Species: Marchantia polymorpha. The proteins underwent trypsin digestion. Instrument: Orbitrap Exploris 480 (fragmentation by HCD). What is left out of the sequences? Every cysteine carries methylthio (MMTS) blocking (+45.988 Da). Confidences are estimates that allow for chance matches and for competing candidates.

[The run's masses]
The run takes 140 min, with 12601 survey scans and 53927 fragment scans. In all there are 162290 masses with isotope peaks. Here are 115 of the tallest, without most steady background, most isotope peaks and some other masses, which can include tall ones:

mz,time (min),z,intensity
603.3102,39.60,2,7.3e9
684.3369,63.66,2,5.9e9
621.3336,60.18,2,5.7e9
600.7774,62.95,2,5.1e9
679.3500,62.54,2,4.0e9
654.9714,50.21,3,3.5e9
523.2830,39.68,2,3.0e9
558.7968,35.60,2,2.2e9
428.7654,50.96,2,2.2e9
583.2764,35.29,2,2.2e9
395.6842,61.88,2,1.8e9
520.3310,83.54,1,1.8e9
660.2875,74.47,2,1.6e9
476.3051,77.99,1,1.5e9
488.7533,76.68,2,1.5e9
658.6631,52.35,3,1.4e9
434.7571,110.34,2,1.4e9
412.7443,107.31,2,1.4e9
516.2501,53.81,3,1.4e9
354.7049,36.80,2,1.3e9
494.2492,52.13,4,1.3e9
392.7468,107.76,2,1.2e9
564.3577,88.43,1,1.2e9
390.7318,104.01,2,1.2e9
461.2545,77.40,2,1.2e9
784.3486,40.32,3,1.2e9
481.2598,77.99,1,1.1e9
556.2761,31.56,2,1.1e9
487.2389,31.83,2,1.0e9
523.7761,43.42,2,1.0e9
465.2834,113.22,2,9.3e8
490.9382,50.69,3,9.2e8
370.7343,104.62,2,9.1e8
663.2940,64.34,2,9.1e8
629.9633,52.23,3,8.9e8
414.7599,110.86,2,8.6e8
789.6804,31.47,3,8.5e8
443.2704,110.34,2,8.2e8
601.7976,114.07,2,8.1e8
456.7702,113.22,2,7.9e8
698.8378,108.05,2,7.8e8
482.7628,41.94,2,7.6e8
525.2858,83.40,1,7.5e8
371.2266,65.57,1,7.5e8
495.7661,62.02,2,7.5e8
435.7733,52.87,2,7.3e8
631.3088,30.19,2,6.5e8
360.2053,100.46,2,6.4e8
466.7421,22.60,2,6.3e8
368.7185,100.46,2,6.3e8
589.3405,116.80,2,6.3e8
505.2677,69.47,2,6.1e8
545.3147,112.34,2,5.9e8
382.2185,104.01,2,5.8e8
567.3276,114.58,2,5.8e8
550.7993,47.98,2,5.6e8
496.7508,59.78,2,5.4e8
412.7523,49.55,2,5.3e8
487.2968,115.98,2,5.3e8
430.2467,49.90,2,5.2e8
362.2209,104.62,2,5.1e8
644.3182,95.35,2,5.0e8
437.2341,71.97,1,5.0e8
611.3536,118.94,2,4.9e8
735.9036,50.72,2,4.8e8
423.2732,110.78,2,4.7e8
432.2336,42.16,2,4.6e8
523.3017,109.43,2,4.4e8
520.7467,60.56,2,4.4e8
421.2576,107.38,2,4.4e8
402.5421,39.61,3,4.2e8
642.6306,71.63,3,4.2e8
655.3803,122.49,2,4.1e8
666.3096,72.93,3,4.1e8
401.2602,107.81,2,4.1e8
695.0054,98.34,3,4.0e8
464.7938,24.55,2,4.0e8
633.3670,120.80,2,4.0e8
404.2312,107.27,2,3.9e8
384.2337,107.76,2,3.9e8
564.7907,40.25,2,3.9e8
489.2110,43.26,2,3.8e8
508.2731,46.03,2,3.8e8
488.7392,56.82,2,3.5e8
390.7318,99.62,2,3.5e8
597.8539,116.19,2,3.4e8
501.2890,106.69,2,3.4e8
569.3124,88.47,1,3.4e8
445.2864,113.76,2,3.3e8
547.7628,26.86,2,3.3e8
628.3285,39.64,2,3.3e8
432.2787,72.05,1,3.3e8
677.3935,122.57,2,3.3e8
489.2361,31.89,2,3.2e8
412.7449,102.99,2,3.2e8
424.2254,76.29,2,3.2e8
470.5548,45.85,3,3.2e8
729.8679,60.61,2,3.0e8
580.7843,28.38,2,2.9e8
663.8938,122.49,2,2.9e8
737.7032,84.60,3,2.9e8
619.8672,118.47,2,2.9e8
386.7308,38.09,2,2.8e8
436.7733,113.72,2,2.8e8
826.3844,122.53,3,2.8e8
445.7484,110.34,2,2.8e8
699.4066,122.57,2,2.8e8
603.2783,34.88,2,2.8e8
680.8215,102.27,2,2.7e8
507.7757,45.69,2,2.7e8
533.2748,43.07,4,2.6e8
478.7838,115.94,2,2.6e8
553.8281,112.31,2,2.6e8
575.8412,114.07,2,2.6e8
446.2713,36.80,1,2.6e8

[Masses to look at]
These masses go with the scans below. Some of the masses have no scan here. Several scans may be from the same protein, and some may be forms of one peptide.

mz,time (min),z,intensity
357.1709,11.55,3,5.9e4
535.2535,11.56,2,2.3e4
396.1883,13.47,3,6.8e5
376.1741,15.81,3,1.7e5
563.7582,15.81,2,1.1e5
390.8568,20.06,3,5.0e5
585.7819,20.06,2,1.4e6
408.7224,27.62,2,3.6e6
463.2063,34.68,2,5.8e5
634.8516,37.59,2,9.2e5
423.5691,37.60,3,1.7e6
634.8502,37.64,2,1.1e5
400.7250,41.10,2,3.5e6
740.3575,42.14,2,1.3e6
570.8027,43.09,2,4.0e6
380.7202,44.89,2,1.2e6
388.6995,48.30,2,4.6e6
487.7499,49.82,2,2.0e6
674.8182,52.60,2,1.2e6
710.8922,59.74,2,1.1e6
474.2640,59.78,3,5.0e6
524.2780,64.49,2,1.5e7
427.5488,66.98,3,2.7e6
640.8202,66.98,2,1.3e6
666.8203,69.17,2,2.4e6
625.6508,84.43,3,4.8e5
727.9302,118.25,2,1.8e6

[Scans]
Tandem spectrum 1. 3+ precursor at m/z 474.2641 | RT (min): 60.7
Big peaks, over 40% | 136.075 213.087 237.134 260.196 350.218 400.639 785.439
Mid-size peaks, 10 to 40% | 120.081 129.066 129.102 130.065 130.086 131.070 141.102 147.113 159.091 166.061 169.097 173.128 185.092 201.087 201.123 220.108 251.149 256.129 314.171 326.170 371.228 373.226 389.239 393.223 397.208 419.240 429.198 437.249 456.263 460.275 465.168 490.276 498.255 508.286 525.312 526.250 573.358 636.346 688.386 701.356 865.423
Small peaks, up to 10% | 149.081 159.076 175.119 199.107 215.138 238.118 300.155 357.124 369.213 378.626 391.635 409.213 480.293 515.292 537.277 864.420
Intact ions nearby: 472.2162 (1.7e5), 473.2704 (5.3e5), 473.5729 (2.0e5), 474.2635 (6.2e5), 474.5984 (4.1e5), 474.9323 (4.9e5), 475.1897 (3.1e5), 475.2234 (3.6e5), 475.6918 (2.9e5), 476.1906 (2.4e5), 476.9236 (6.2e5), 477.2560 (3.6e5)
First choice: VHLSAQPDIAEIK
Confidence: near certain
What each peak is: 129.102 = y1-H2O | 130.086 = y1-NH3 | 147.113 = y1 | 159.076 = SA internal | 173.128 = LS-CO internal | 185.092 = PD-CO internal | 201.087 = AE internal | 201.123 = LS internal | 213.087 = PD internal | 237.134 = b2 | 251.149 = HL internal | 260.196 = y2 | 300.155 = DIA internal | 314.171 = IAE internal | 326.170 = PDI internal | 350.218 = b3 | 371.228 = y3-H2O | 389.239 = y3 | 393.223 = y7++ | 397.208 = PDIA internal | 419.240 = b4-H2O | 429.198 = DIAE internal | 437.249 = b4 | 460.275 = y4 | 480.293 = a5 | 490.276 = b5-H2O | 508.286 = b5 | 526.250 = PDIAE internal | 573.358 = y5 | 636.346 = b6 | 688.386 = y6 | 785.439 = y7

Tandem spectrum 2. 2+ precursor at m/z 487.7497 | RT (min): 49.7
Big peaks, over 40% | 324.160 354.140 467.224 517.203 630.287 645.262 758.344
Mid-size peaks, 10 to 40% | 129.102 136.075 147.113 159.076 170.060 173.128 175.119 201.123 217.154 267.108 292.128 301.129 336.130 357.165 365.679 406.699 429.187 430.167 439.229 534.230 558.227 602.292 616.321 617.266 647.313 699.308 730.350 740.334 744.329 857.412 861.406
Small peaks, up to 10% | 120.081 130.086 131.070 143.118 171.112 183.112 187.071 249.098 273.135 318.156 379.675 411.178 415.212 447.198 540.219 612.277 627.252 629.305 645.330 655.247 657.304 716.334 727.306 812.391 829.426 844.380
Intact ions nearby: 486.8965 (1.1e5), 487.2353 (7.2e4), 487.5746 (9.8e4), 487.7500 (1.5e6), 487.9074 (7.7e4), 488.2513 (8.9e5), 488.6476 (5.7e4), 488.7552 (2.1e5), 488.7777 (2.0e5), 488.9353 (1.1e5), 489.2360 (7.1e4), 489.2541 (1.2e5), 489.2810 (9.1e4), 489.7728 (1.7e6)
First choice: ISEHYQVV
Confidence: near certain
What each peak is: 136.075 = Y immonium | 173.128 = a2 | 183.112 = b2-H2O | 201.123 = b2 | 217.154 = y2 | 336.130 = SEH-H2O internal | 354.140 = SEH internal | 379.675 = b6++ | 429.187 = HYQ internal | 430.167 = EHY internal | 439.229 = a4 | 467.224 = b4 | 517.203 = SEHY internal | 558.227 = EHYQ internal | 602.292 = a5 | 612.277 = b5-H2O | 630.287 = b5 | 645.330 = y5 | 730.350 = a6 | 740.334 = b6-H2O | 758.344 = b6 | 844.380 = y7-NH3 | 857.412 = b7 | 861.406 = y7

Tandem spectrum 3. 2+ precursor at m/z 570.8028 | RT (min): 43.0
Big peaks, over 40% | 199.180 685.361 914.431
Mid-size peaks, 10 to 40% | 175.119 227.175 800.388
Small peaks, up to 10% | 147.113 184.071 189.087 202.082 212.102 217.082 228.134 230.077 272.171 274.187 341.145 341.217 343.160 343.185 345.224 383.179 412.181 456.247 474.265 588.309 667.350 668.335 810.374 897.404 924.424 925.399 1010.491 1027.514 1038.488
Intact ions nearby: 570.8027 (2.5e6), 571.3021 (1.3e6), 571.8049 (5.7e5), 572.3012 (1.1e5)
First choice: LINDPNEAVR
Confidence: near certain
What each peak is: 175.119 = y1 | 199.180 = a2 | 202.082 = ND-CO internal | 212.102 = PN internal | 227.175 = b2 | 228.134 = IN internal | 230.077 = ND internal | 274.187 = y2 | 341.145 = PNE internal | 341.217 = b3 | 343.160 = IND internal | 343.185 = y6++ | 345.224 = y3 | 412.181 = PNEA internal | 456.247 = b4 | 474.265 = y4 | 588.309 = y5 | 668.335 = y6-NH3 | 685.361 = y6 | 800.388 = y7 | 897.404 = y8-NH3 | 914.431 = y8 | 1010.491 = y9-NH3 | 1027.514 = y9

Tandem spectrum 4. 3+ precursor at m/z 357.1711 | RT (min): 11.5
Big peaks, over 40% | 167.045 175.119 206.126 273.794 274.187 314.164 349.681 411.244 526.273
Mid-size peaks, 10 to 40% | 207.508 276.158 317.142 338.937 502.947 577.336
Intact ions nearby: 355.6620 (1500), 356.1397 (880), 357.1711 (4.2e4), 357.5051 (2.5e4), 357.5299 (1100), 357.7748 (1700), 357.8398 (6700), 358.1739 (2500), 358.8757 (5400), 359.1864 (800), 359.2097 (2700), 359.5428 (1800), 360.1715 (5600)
First choice: NQEATDHVR
Confidence: near certain
What each peak is: 175.119 = y1 | 206.126 = y3++ | 274.187 = y2 | 314.164 = y5++ | 349.681 = y6++ | 411.244 = y3 | 526.273 = y4

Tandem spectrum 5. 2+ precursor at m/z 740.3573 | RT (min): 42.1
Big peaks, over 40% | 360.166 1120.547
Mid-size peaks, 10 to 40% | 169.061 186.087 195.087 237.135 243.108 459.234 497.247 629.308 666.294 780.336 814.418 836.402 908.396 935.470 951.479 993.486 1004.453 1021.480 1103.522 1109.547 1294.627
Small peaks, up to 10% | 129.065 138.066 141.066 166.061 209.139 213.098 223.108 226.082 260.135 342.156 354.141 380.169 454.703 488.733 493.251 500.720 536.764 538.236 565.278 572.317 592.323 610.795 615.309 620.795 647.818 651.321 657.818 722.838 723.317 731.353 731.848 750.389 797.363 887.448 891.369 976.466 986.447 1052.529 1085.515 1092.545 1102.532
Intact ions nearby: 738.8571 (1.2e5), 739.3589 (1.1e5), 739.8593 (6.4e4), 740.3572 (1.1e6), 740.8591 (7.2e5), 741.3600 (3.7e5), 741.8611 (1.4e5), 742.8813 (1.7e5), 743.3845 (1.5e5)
First choice: GQGQGTHNQIVHGF
Confidence: near certain
What each peak is: 169.061 = b2-NH3 | 186.087 = b2 | 195.087 = HG internal | 209.139 = VH-CO internal | 223.108 = y2 | 226.082 = b3-NH3 | 237.135 = VH internal | 243.108 = b3 | 342.156 = y3-H2O | 354.141 = b4-NH3 | 360.166 = y3 | 380.169 = HNQ internal | 454.703 = b9++ | 459.234 = y4 | 493.251 = HNQI internal | 572.317 = y5 | 610.795 = y11-NH3++ | 620.795 = b12-NH3++ | 629.308 = b12++ | 647.818 = y12++ | 657.818 = b13++ | 666.294 = b7 | 731.353 = p-H2O++ | 731.848 = p-NH3++ | 780.336 = b8 | 814.418 = y7 | 891.369 = b9-NH3 | 908.396 = b9 | 951.479 = y8 | 993.486 = a10 | 1004.453 = b10-NH3 | 1021.480 = b10 | 1052.529 = y9 | 1102.532 = b11-H2O | 1103.522 = b11-NH3 | 1109.547 = y10 | 1120.547 = b11 | 1294.627 = y12

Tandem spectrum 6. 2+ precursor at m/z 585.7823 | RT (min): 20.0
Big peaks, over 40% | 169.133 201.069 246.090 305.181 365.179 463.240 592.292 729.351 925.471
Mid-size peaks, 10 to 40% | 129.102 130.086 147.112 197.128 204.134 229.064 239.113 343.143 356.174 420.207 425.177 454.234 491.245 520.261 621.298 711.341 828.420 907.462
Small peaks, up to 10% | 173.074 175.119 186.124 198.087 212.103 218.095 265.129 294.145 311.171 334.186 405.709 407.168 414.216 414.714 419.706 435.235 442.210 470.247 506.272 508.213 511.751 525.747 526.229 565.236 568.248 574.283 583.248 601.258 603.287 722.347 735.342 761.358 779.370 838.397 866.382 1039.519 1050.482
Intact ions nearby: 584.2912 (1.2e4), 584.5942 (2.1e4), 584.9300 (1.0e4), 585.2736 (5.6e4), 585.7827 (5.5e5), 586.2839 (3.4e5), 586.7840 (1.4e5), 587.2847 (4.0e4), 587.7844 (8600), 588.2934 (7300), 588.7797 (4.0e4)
First choice: MNPVHTADTGK
Confidence: near certain
What each peak is: 129.102 = y1-H2O | 130.086 = y1-NH3 | 147.112 = y1 | 169.133 = PV-CO internal | 186.124 = y2-H2O | 197.128 = PV internal | 204.134 = y2 | 212.103 = NP internal | 218.095 = a2 | 229.064 = b2-NH3 | 239.113 = HT internal | 246.090 = b2 | 305.181 = y3 | 311.171 = NPV internal | 334.186 = PVH internal | 343.143 = b3 | 356.174 = y7-H2O++ | 365.179 = y7++ | 405.709 = y8-H2O++ | 414.216 = a4 | 414.714 = y8++ | 420.207 = y4 | 425.177 = HTAD internal | 435.235 = PVHT internal | 442.210 = b4 | 454.234 = y9-H2O++ | 463.240 = y9++ | 491.245 = y5 | 506.272 = PVHTA internal | 511.751 = y10-NH3++ | 520.261 = y10++ | 574.283 = y6-H2O | 592.292 = y6 | 621.298 = PVHTAD internal | 711.341 = y7-H2O | 729.351 = y7 | 828.420 = y8 | 866.382 = b8 | 907.462 = y9-H2O | 925.471 = y9 | 1039.519 = y10

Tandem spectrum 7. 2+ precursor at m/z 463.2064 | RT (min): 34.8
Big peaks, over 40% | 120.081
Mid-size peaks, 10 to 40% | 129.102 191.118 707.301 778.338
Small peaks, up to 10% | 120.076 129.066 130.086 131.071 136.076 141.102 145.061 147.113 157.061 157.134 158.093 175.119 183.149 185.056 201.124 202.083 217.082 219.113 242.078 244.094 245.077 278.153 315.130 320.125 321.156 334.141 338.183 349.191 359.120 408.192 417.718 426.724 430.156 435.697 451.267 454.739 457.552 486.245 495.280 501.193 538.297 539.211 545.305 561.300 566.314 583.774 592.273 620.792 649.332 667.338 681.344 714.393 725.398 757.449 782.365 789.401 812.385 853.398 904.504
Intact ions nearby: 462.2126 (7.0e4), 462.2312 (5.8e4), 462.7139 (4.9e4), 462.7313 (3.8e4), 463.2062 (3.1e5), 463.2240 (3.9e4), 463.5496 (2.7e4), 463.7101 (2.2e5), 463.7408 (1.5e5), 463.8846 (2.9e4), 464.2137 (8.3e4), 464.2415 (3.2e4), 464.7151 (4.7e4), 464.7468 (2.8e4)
First choice: FADENAMK
Confidence: near certain
What each peak is: 120.081 = F immonium | 129.102 = y1-H2O | 130.086 = y1-NH3 | 147.113 = y1 | 191.118 = a2 | 217.082 = DE-CO internal | 219.113 = b2 | 244.094 = EN internal | 245.077 = DE internal | 278.153 = y2 | 315.130 = ENA internal | 334.141 = b3 | 349.191 = y3 | 359.120 = DEN internal | 430.156 = ADEN internal | 592.273 = y5 | 707.301 = y6 | 778.338 = y7

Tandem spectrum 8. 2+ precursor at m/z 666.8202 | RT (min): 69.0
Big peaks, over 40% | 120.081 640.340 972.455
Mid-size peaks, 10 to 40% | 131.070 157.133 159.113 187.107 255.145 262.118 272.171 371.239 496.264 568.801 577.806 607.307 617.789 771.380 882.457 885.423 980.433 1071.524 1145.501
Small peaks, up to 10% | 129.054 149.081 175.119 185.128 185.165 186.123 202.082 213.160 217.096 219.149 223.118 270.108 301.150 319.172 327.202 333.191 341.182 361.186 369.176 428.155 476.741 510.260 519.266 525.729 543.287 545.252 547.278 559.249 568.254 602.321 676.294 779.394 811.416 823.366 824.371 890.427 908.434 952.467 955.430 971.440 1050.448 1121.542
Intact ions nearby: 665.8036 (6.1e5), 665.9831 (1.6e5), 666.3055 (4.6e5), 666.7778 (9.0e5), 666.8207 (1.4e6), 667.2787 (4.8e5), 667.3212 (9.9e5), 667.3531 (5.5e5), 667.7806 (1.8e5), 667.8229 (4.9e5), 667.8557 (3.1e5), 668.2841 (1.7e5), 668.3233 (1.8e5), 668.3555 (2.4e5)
First choice: GGFVSNMPGDVPR
Confidence: near certain
What each peak is: 120.081 = F immonium | 159.113 = VS-CO internal | 175.119 = y1 | 187.107 = VS internal | 202.082 = SN internal | 255.145 = y2-NH3 | 262.118 = b3 | 270.108 = PGD internal | 272.171 = y2 | 301.150 = VSN internal | 333.191 = a4 | 361.186 = b4 | 369.176 = PGDV internal | 371.239 = y3 | 543.287 = y5 | 640.340 = y6 | 771.380 = y7 | 885.423 = y8 | 955.430 = y9-NH3 | 972.455 = y9 | 1071.524 = y10
Likely co-fragmented peptide: VLNVETAPSEFK (2+, m/z 667.35): 213.160 = b2 | 327.202 = b3 | 607.307 = y5 | 779.394 = y7 | 908.434 = y8 | 1121.542 = y10

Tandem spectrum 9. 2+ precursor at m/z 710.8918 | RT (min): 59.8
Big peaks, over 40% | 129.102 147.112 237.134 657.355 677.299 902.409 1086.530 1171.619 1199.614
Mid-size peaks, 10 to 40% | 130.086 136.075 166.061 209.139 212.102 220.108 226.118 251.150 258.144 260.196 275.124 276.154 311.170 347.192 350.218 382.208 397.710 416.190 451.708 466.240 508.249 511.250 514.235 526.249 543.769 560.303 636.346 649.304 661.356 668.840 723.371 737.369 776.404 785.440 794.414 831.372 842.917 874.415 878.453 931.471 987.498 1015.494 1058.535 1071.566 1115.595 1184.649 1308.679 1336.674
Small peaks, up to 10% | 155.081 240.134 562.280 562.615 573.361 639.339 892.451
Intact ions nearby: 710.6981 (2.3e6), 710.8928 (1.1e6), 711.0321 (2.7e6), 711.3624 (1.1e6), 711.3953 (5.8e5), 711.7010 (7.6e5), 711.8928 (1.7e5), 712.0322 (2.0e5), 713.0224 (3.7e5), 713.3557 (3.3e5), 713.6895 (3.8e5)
The same neutral mass as scan 1, in a different charge state. Shared peaks include that scan's b2, b3, b6, y1, y2, y5 and y7.
First choice: VHLSAQPDIAEIK
Confidence: near certain
What each peak is: 129.102 = y1-H2O | 130.086 = y1-NH3 | 147.112 = y1 | 209.139 = a2 | 237.134 = b2 | 260.196 = y2 | 350.218 = b3 | 526.249 = PDIAE internal | 573.361 = y5 | 636.346 = b6 | 661.356 = y12++ | 785.440 = y7 | 1071.566 = y10 | 1184.649 = y11
Likely co-fragmented peptide: RDQNYPGAIAIHHPNVAEK (3+, m/z 710.70): 276.154 = y2 | 347.192 = y3 | 514.235 = b4 | 560.303 = y5 | 657.355 = y6 | 677.299 = b5 | 794.414 = y7 | 831.372 = b7 | 902.409 = b8 | 931.471 = y8 | 1015.494 = b9 | 1086.530 = b10 | 1115.595 = y10 | 1199.614 = b11 | 1336.674 = b12

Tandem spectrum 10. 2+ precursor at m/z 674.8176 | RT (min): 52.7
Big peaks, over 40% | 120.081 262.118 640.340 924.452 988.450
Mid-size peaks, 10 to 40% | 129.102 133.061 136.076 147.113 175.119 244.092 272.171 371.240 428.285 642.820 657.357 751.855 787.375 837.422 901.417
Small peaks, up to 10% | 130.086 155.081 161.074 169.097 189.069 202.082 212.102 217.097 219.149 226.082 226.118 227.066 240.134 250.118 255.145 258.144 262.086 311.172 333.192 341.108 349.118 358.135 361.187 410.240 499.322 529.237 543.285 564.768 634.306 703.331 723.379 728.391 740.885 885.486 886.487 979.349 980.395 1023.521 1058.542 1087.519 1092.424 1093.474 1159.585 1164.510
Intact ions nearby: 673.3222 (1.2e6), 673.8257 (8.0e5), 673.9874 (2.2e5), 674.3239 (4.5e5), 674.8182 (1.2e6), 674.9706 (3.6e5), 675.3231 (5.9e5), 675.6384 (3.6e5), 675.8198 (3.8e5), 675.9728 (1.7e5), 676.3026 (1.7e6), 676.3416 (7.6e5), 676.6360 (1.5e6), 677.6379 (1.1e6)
Relative to scan 8, this peptide measures about 15.99 Da heavier. Recurring here: scan 8's b3, b4, y1, y2, y3, y5 and y6. Moved by the same mass: that scan's y7 to 787.375, y8 to 901.417, y9 to 988.450, y10 to 1087.519.
First choice: GGFVSNM[+15.9949]PGDVPR
Confidence: near certain
What each peak is: 120.081 = F immonium | 155.081 = PG internal | 175.119 = y1 | 202.082 = SN internal | 255.145 = y2-NH3 | 262.086 = NM[+15.9949] internal | 262.118 = b3 | 272.171 = y2 | 333.192 = a4 | 349.118 = SNM[+15.9949] internal | 361.187 = b4 | 371.240 = y3 | 543.285 = y5 | 640.340 = y6 | 642.820 = p-CH4SO++ | 723.379 = y7-CH4SO | 787.375 = y7 | 837.422 = y8-CH4SO | 901.417 = y8 | 924.452 = y9-CH4SO | 988.450 = y9 | 1023.521 = y10-CH4SO | 1087.519 = y10

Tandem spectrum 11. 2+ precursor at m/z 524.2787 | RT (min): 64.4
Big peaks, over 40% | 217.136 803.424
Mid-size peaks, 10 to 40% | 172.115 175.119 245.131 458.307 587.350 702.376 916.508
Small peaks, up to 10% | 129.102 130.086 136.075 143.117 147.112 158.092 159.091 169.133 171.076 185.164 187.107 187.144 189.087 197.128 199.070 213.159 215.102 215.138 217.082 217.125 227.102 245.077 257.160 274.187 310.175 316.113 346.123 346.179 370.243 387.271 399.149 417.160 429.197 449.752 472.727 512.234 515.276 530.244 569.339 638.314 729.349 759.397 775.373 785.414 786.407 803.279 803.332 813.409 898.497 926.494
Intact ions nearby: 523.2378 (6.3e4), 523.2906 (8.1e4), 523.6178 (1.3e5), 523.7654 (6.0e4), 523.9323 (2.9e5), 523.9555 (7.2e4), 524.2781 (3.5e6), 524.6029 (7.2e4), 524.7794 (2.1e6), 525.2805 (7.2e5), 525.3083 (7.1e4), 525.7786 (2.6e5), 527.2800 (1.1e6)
First choice: MLTDEALVR
Confidence: near certain
What each peak is: 158.092 = y1-NH3 | 175.119 = y1 | 185.164 = LV-CO internal | 187.144 = LT-CO internal | 189.087 = TD-CO internal | 197.128 = LT-H2O internal | 199.070 = TD-H2O internal | 213.159 = LV internal | 215.138 = LT internal | 217.082 = TD internal | 217.136 = a2 | 245.077 = DE internal | 245.131 = b2 | 257.160 = y2-NH3 | 274.187 = y2 | 316.113 = DEA internal | 346.123 = TDE internal | 346.179 = b3 | 370.243 = y3-NH3 | 387.271 = y3 | 417.160 = TDEA internal | 429.197 = DEAL internal | 449.752 = y8-H2O++ | 458.307 = y4 | 515.276 = p-H2O++ | 569.339 = y5-H2O | 587.350 = y5 | 702.376 = y6 | 785.414 = y7-H2O | 803.424 = y7 | 898.497 = y8-H2O | 916.508 = y8

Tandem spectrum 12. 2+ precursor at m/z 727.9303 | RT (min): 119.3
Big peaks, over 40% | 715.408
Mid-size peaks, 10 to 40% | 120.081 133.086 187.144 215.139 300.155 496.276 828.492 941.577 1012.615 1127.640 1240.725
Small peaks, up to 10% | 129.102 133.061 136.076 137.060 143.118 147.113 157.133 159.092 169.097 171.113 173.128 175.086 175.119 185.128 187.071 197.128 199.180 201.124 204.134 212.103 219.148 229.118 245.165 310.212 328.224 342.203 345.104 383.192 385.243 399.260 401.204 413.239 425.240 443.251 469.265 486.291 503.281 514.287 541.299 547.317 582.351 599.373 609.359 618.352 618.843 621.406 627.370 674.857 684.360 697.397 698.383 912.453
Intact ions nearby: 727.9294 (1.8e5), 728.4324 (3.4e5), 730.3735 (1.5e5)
First choice: TLLDALIPASTALR
Confidence: near certain
What each peak is: 157.133 = AL-CO internal | 169.097 = PA internal | 175.119 = y1 | 185.128 = AL internal | 187.071 = DA internal | 187.144 = a2 | 197.128 = b2-H2O | 201.124 = LD-CO internal | 215.139 = b2 | 229.118 = LD internal | 300.155 = LDA internal | 310.212 = b3-H2O | 328.224 = b3 | 342.203 = LLD internal | 413.239 = LLDA internal | 425.240 = b4-H2O | 443.251 = b4 | 486.291 = a5 | 496.276 = b5-H2O | 514.287 = b5 | 541.299 = PASTAL internal | 547.317 = y5 | 599.373 = a6 | 609.359 = b6-H2O | 618.352 = y6 | 627.370 = b6 | 697.397 = y7-H2O | 698.383 = y7-NH3 | 715.408 = y7 | 828.492 = y8 | 941.577 = y9 | 1012.615 = y10 | 1127.640 = y11 | 1240.725 = y12

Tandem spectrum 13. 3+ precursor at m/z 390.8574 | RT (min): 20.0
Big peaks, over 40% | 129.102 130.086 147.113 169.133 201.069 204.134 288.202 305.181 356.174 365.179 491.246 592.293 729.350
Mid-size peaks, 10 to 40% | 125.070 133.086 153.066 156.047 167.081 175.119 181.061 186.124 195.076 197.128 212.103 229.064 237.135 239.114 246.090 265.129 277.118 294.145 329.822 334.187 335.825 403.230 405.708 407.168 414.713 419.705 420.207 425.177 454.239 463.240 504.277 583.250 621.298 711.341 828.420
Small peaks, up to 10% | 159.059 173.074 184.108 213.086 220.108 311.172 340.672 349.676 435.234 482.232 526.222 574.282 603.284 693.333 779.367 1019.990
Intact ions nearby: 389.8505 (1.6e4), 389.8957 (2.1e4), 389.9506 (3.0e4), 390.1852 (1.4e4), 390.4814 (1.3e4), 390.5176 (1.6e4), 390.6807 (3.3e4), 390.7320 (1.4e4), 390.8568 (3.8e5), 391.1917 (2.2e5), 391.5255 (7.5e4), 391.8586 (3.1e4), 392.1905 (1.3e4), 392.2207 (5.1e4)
The same neutral mass as scan 6, in a different charge state and at about the same time. The peaks in common include scan 6's y4, y5, y6, y7, y7++, y8, y8++ and y9++.
First choice: MNPVHTADTGK
Confidence: near certain
What each peak is: 129.102 = y1-H2O | 130.086 = y1-NH3 | 147.113 = y1 | 169.133 = PV-CO internal | 184.108 = NP-CO internal | 186.124 = y2-H2O | 197.128 = PV internal | 204.134 = y2 | 212.103 = NP internal | 229.064 = b2-NH3 | 237.135 = VH internal | 239.114 = HT internal | 246.090 = b2 | 305.181 = y3 | 311.172 = NPV internal | 334.187 = PVH internal | 356.174 = y7-H2O++ | 365.179 = y7++ | 405.708 = y8-H2O++ | 414.713 = y8++ | 420.207 = y4 | 425.177 = b8-NH3++ | 435.234 = PVHT internal | 454.239 = y9-H2O++ | 463.240 = y9++ | 491.246 = y5 | 574.282 = y6-H2O | 592.293 = y6 | 621.298 = PVHTAD internal | 711.341 = y7-H2O | 729.350 = y7 | 828.420 = y8

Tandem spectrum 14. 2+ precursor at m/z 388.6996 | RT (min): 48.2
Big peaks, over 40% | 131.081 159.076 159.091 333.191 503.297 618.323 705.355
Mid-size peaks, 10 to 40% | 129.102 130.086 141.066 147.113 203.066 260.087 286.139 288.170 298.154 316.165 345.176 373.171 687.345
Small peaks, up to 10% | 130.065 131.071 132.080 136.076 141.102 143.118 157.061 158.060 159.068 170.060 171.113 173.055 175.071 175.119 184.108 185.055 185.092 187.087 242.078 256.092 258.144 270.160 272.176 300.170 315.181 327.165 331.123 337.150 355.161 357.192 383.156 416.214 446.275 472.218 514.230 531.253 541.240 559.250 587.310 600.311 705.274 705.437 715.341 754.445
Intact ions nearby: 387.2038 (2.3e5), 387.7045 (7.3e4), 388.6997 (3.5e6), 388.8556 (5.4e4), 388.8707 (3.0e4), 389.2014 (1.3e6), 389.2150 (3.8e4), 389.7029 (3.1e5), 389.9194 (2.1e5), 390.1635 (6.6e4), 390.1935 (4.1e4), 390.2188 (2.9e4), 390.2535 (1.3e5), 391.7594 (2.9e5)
First choice: ASDGLWK
Confidence: near certain
What each peak is: 129.102 = y1-H2O | 130.086 = y1-NH3 | 131.081 = a2 | 141.066 = b2-H2O | 143.118 = GL-CO internal | 147.113 = y1 | 159.076 = b2 | 159.091 = W immonium | 171.113 = GL internal | 173.055 = DG internal | 175.071 = SD-CO internal | 185.055 = SD-H2O internal | 203.066 = SD internal | 242.078 = SDG-H2O internal | 256.092 = b3-H2O | 260.087 = SDG internal | 272.176 = LW-CO internal | 286.139 = DGL internal | 300.170 = LW internal | 315.181 = y2-H2O | 316.165 = y2-NH3 | 331.123 = b4 | 333.191 = y2 | 357.192 = GLW internal | 373.171 = SDGL internal | 446.275 = y3 | 472.218 = DGLW internal | 503.297 = y4 | 600.311 = y5-H2O | 618.323 = y5 | 687.345 = y6-H2O | 705.355 = y6

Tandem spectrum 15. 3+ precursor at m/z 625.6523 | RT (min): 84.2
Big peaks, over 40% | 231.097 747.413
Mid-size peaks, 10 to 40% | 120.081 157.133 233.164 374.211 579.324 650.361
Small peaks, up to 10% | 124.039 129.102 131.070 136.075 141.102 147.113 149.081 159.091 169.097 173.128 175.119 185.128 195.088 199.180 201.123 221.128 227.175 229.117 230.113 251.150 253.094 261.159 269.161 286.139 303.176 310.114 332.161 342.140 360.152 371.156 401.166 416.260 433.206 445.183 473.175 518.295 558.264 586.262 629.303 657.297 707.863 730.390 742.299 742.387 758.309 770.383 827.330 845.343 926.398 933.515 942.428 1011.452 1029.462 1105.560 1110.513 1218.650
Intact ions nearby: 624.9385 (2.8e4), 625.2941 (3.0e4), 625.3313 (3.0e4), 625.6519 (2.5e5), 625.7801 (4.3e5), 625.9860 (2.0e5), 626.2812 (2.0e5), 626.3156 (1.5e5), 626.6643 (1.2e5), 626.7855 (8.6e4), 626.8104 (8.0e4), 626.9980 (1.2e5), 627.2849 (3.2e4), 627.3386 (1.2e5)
First choice: AIYDGHLGDSVPAYLQR
Confidence: near certain
What each peak is: 136.075 = Y immonium | 141.102 = PA-CO internal | 157.133 = a2 | 169.097 = PA internal | 175.119 = y1 | 185.128 = b2 | 195.088 = GH internal | 251.150 = HL internal | 286.139 = LGD internal | 303.176 = y2 | 310.114 = DGH internal | 332.161 = PAY internal | 374.211 = y6++ | 416.260 = y3 | 473.175 = YDGH internal | 579.324 = y4 | 629.303 = a6 | 650.361 = y5 | 657.297 = b6 | 730.390 = y6-NH3 | 742.387 = a7 | 747.413 = y6 | 770.383 = b7 | 933.515 = y8 | 942.428 = b9 | 1011.452 = b10-H2O | 1029.462 = b10 | 1105.560 = y10 | 1110.513 = b11-H2O | 1218.650 = y11

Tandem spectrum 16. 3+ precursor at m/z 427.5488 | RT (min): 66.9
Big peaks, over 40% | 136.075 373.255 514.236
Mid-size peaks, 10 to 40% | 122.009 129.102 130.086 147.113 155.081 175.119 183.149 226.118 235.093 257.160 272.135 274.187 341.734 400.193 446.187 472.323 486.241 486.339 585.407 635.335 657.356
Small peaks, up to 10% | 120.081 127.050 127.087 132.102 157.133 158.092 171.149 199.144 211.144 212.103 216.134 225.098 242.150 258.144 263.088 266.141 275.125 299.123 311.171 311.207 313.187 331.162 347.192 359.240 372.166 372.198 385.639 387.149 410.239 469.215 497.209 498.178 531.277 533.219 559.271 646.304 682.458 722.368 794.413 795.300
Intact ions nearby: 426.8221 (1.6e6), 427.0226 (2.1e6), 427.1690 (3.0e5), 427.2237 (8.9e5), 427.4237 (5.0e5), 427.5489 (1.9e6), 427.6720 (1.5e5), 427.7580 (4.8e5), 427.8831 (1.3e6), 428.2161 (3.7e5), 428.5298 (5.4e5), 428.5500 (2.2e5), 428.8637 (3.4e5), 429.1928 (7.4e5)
First choice: SKDDISCIVVR
Confidence: near certain
What each peak is: 158.092 = y1-NH3 | 175.119 = y1 | 216.134 = b2 | 257.160 = y2-NH3 | 274.187 = y2 | 331.162 = b3 | 373.255 = y3 | 446.187 = b4 | 486.339 = y4 | 531.277 = a5 | 559.271 = b5 | 635.335 = y5 | 646.304 = b6 | 722.368 = y6 | 795.300 = b7
Likely co-fragmented peptide: RDQNYPGAIAIHHPNVAEK (5+, m/z 426.82): 147.113 = y1 | 272.135 = b2 | 347.192 = y3 | 400.193 = b3 | 514.236 = b4 | 657.356 = y6 | 794.413 = y7

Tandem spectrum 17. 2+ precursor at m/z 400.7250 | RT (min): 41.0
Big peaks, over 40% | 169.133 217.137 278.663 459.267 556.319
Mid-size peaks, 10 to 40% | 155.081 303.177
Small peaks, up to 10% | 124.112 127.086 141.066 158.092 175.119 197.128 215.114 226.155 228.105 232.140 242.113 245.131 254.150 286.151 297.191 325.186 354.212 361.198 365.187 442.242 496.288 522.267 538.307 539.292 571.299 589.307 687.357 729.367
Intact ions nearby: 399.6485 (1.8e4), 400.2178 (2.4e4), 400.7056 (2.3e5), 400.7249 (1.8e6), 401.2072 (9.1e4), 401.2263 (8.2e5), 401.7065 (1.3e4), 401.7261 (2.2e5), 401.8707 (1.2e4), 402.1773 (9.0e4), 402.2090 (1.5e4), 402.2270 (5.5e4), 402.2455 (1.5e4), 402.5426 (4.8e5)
First choice: LMPGVAGR
Confidence: near certain
What each peak is: 127.086 = PG-CO internal | 155.081 = PG internal | 158.092 = y1-NH3 | 175.119 = y1 | 215.114 = y2-NH3 | 217.137 = a2 | 232.140 = y2 | 245.131 = b2 | 254.150 = PGV internal | 278.663 = y6++ | 286.151 = y3-NH3 | 303.177 = y3 | 325.186 = PGVA internal | 442.242 = y5-NH3 | 459.267 = y5 | 539.292 = y6-NH3 | 556.319 = y6 | 687.357 = y7

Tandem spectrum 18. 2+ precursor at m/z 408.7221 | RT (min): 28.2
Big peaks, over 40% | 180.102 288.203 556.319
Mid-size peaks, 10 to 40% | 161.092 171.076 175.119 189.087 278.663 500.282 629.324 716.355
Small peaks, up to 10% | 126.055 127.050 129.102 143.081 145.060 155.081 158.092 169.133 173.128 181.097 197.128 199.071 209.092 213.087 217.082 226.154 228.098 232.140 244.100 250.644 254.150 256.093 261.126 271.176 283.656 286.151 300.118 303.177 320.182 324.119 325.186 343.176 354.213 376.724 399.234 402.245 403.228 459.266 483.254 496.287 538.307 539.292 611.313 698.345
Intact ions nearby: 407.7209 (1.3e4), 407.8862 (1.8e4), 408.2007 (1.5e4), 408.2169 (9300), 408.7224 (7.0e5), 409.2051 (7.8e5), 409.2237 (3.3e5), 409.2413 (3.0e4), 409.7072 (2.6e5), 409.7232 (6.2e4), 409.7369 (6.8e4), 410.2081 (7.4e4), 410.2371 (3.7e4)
Relative to scan 17, this peptide measures about 15.99 Da heavier. Recurring here: that scan's y1, y2, y3, y5, y6 and y6++. Shifted by that mass: that scan's b2 to 261.126.
First choice: LM[+15.9949]PGVAGR
Confidence: near certain
What each peak is: 158.092 = y1-NH3 | 175.119 = y1 | 197.128 = b2-CH4SO | 232.140 = y2 | 254.150 = PGV internal | 261.126 = b2 | 278.663 = y6++ | 286.151 = y3-NH3 | 303.177 = y3 | 325.186 = PGVA internal | 376.724 = p-CH4SO++ | 402.245 = y4 | 459.266 = y5 | 539.292 = y6-NH3 | 556.319 = y6

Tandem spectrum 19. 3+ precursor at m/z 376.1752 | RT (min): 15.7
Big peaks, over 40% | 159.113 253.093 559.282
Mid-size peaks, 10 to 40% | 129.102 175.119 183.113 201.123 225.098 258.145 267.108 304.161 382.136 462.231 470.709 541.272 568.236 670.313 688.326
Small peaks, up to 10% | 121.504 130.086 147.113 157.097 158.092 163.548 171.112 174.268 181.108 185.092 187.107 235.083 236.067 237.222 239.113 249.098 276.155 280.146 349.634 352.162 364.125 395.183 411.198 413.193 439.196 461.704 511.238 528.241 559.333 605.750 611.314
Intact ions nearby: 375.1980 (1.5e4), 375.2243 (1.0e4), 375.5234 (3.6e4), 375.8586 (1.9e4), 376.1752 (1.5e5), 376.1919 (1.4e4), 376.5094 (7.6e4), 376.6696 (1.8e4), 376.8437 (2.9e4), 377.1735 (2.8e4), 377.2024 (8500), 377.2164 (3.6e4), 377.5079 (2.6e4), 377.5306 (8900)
First choice: SVDHEPSAER
Confidence: near certain
What each peak is: 157.097 = PS-CO internal | 158.092 = y1-NH3 | 159.113 = a2 | 175.119 = y1 | 185.092 = PS internal | 187.107 = b2 | 225.098 = DH-CO internal | 239.113 = HE-CO internal | 249.098 = HE-H2O internal | 253.093 = DH internal | 267.108 = HE internal | 280.146 = y5++ | 304.161 = y2 | 352.162 = VDH internal | 364.125 = DHE-H2O internal | 382.136 = DHE internal | 411.198 = a4 | 413.193 = y7++ | 439.196 = b4 | 461.704 = y8-H2O++ | 462.231 = y4 | 470.709 = y8++ | 511.238 = y9-H2O++ | 541.272 = y5-H2O | 559.282 = y5 | 568.236 = b5 | 670.313 = y6-H2O | 688.326 = y6

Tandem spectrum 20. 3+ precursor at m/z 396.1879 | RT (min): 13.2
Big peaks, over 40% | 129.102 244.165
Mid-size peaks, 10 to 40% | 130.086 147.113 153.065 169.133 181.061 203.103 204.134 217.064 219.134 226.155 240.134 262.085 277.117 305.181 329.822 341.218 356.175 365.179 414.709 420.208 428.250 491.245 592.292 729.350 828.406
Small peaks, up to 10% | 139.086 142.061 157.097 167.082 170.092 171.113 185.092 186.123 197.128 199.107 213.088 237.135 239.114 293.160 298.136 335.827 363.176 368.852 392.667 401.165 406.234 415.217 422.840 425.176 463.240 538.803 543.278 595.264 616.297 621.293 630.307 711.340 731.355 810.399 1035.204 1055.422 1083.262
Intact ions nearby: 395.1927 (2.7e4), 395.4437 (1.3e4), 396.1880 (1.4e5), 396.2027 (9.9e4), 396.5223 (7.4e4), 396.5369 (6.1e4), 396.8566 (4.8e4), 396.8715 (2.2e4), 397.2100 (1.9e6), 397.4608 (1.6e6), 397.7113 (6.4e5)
Against scan 13, the neutral mass is about 15.99 Da heavier. Recurring here: scan 13's y3, y4, y5, y6, y7, y7++, y8++ and y9++. Moved by the same mass: scan 13's b2 to 262.085.
First choice: M[+15.9949]NPVHTADTGK
Confidence: near certain
What each peak is: 129.102 = y1-H2O | 130.086 = y1-NH3 | 147.113 = y1 | 186.123 = y2-H2O | 204.134 = y2 | 262.085 = b2 | 298.136 = b5++ | 305.181 = y3 | 356.175 = y7-H2O++ | 365.179 = y7++ | 414.709 = y8++ | 420.208 = y4 | 425.176 = HTAD internal | 463.240 = y9++ | 491.245 = y5 | 592.292 = y6 | 595.264 = b5 | 621.293 = PVHTAD internal | 711.340 = y7-H2O | 729.350 = y7

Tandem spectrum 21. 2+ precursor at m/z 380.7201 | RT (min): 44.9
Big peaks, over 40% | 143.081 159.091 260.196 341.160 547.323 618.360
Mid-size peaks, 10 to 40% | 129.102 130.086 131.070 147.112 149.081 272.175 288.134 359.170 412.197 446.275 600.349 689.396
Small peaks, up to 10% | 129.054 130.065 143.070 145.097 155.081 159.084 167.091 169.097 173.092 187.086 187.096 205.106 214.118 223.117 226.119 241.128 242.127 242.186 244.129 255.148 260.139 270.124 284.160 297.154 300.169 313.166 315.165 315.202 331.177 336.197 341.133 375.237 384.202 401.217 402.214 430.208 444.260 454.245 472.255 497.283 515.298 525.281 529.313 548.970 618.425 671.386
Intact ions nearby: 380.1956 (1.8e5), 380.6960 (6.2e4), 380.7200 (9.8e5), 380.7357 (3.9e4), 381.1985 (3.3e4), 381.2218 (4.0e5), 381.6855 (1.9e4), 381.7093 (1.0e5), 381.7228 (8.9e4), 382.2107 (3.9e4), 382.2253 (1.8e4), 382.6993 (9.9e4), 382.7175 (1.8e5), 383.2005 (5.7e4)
First choice: AAATWIK
Confidence: near certain
What each peak is: 129.102 = y1-H2O | 130.086 = y1-NH3 | 143.081 = b2 | 145.097 = AT-CO internal | 147.112 = y1 | 155.081 = AT-H2O internal | 159.091 = W immonium | 173.092 = AT internal | 214.118 = b3 | 226.119 = AAT-H2O internal | 242.186 = y2-H2O | 244.129 = AAT internal | 260.139 = TW-CO internal | 260.196 = y2 | 270.124 = TW-H2O internal | 272.175 = WI-CO internal | 288.134 = TW internal | 297.154 = b4-H2O | 300.169 = WI internal | 315.165 = b4 | 336.197 = y6-H2O++ | 341.160 = ATW-H2O internal | 359.170 = ATW internal | 401.217 = TWI internal | 430.208 = AATW internal | 446.275 = y3 | 472.255 = ATWI internal | 529.313 = y4-H2O | 547.323 = y4 | 600.349 = y5-H2O | 618.360 = y5 | 671.386 = y6-H2O | 689.396 = y6

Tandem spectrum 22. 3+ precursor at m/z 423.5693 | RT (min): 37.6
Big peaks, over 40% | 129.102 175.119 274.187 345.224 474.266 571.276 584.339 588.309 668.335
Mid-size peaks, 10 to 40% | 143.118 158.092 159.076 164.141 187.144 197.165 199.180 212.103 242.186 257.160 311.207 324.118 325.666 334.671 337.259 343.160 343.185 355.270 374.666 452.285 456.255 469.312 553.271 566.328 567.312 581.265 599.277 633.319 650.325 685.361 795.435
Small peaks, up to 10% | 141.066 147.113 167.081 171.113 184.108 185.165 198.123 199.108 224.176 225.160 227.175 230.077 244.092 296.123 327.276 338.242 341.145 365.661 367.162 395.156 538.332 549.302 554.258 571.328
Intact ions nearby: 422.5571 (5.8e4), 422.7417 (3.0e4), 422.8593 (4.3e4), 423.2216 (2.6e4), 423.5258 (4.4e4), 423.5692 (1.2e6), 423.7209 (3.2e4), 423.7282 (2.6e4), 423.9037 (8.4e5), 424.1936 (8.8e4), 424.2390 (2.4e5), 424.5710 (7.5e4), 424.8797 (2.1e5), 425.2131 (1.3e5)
Compared with scan 3, the neutral mass is about 128.10 Da heavier. Shared peaks include that scan's y1, y2, y3, y4, y5, y6 and y6++. Shifted by that mass: that scan's b2 to 355.270 (b3 here), b3 to 469.312 (b4 here), b4 to 584.339 (b5 here).
First choice: KLINDPNEAVR
Confidence: near certain
What each peak is: 143.118 = AV-CO internal | 158.092 = y1-NH3 | 171.113 = AV internal | 175.119 = y1 | 184.108 = PN-CO internal | 199.180 = LI-CO internal | 212.103 = PN internal | 224.176 = b2-H2O | 225.160 = b2-NH3 | 227.175 = LI internal | 230.077 = ND internal | 242.186 = b2 | 244.092 = NE internal | 257.160 = y2-NH3 | 274.187 = y2 | 327.276 = a3 | 334.671 = y6-NH3++ | 337.259 = b3-H2O | 338.242 = b3-NH3 | 341.145 = PNE internal | 343.160 = IND internal | 343.185 = y6++ | 345.224 = y3 | 355.270 = b3 | 452.285 = b4-NH3 | 456.255 = y4-H2O | 469.312 = b4 | 474.266 = y4 | 566.328 = b5-H2O | 567.312 = b5-NH3 | 584.339 = b5 | 588.309 = y5 | 668.335 = y6-NH3 | 685.361 = y6 | 795.435 = b7

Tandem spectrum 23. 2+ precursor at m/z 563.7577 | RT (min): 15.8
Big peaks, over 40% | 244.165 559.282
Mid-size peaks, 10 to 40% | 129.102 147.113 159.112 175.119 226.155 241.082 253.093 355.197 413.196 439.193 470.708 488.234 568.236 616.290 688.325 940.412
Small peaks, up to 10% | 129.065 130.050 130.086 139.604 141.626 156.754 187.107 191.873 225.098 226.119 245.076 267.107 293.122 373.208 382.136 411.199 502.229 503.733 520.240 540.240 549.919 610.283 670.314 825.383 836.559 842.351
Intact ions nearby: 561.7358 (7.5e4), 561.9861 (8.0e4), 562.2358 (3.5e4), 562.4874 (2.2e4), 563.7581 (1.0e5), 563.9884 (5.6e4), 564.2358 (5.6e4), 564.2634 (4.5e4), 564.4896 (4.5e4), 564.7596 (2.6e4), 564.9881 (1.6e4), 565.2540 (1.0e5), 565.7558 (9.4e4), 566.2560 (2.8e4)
The same neutral mass as scan 19, in a different charge state and at about the same time. Recurring here: scan 19's b2, b4, b5, y1, y5, y6, y7++ and y8++.
First choice: SVDHEPSAER
Confidence: near certain
What each peak is: 159.112 = a2 | 175.119 = y1 | 187.107 = b2 | 225.098 = DH-CO internal | 253.093 = DH internal | 267.107 = HE internal | 382.136 = DHE internal | 411.199 = a4 | 413.196 = y7++ | 439.193 = b4 | 470.708 = y8++ | 520.240 = y9++ | 540.240 = a5 | 559.282 = y5 | 568.236 = b5 | 670.314 = y6-H2O | 688.325 = y6 | 825.383 = y7 | 940.412 = y8

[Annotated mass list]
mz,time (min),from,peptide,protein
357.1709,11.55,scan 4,NQEATDHVR,protein-serine/threonine phosphatase (A0A176WP33)
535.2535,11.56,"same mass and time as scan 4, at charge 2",NQEATDHVR,protein-serine/threonine phosphatase (A0A176WP33)
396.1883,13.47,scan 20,M[+15.9949]NPVHTADTGK,protein-serine/threonine phosphatase (A0A176WP33)
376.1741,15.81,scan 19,SVDHEPSAER,protein-serine/threonine phosphatase (A0A176WP33)
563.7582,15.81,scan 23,SVDHEPSAER,protein-serine/threonine phosphatase (A0A176WP33)
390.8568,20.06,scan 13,MNPVHTADTGK,protein-serine/threonine phosphatase (A0A176WP33)
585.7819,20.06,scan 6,MNPVHTADTGK,protein-serine/threonine phosphatase (A0A176WP33)
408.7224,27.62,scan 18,LM[+15.9949]PGVAGR,"3,4-dihydroxy-2-butanone kinase (A0A176WEB1)"
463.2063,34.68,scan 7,FADENAMK,RRM domain-containing protein (A0A176VUT7)
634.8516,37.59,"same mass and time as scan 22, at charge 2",KLINDPNEAVR,"3,4-dihydroxy-2-butanone kinase (A0A176WEB1)"
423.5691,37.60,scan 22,KLINDPNEAVR,"3,4-dihydroxy-2-butanone kinase (A0A176WEB1)"
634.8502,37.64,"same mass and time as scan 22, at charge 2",KLINDPNEAVR,"3,4-dihydroxy-2-butanone kinase (A0A176WEB1)"
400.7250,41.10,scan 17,LMPGVAGR,"3,4-dihydroxy-2-butanone kinase (A0A176WEB1)"
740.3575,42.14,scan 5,GQGQGTHNQIVHGF,protein-serine/threonine phosphatase (A0A176WP33)
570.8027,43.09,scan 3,LINDPNEAVR,"3,4-dihydroxy-2-butanone kinase (A0A176WEB1)"
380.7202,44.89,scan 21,AAATWIK,"3,4-dihydroxy-2-butanone kinase (A0A176WEB1)"
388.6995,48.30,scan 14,ASDGLWK,protein-serine/threonine phosphatase (A0A176WP33)
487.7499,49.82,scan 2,ISEHYQVV,"3,4-dihydroxy-2-butanone kinase (A0A176WEB1)"
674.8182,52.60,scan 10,GGFVSNM[+15.9949]PGDVPR,protein-serine/threonine phosphatase (A0A176WP33)
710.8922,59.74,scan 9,VHLSAQPDIAEIK,protein-serine/threonine phosphatase (A0A176WP33)
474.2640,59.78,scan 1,VHLSAQPDIAEIK,protein-serine/threonine phosphatase (A0A176WP33)
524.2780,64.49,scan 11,MLTDEALVR,protein-serine/threonine phosphatase (A0A176WP33)
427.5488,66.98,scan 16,SKDDISCIVVR,protein-serine/threonine phosphatase (A0A176WP33)
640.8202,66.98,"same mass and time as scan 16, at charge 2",SKDDISCIVVR,protein-serine/threonine phosphatase (A0A176WP33)
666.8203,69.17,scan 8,GGFVSNMPGDVPR,protein-serine/threonine phosphatase (A0A176WP33)
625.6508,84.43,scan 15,AIYDGHLGDSVPAYLQR,protein-serine/threonine phosphatase (A0A176WP33)
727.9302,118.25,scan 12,TLLDALIPASTALR,"3,4-dihydroxy-2-butanone kinase (A0A176WEB1)"

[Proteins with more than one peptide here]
- Scans 1, 4, 5, 6, 8, 9, 10, 11, 13, 14, 15, 16, 19, 20 and 23: 10 peptides of protein-serine/threonine phosphatase (AXG93_1054s1280, A0A176WP33). These scans cover residues 212-236, 267-283, 361-370, 377-389, 407-419, 430-436, 440-448, 459-467 and 469-479 of its 481 residues.
- Scans 2, 3, 12, 17, 18, 21 and 22: 6 peptides of 3,4-dihydroxy-2-butanone kinase (AXG93_3415s1380, A0A176WEB1). These scans cover residues 6-16, 505-518, 547-554, 573-579 and 585-592 of its 592 residues.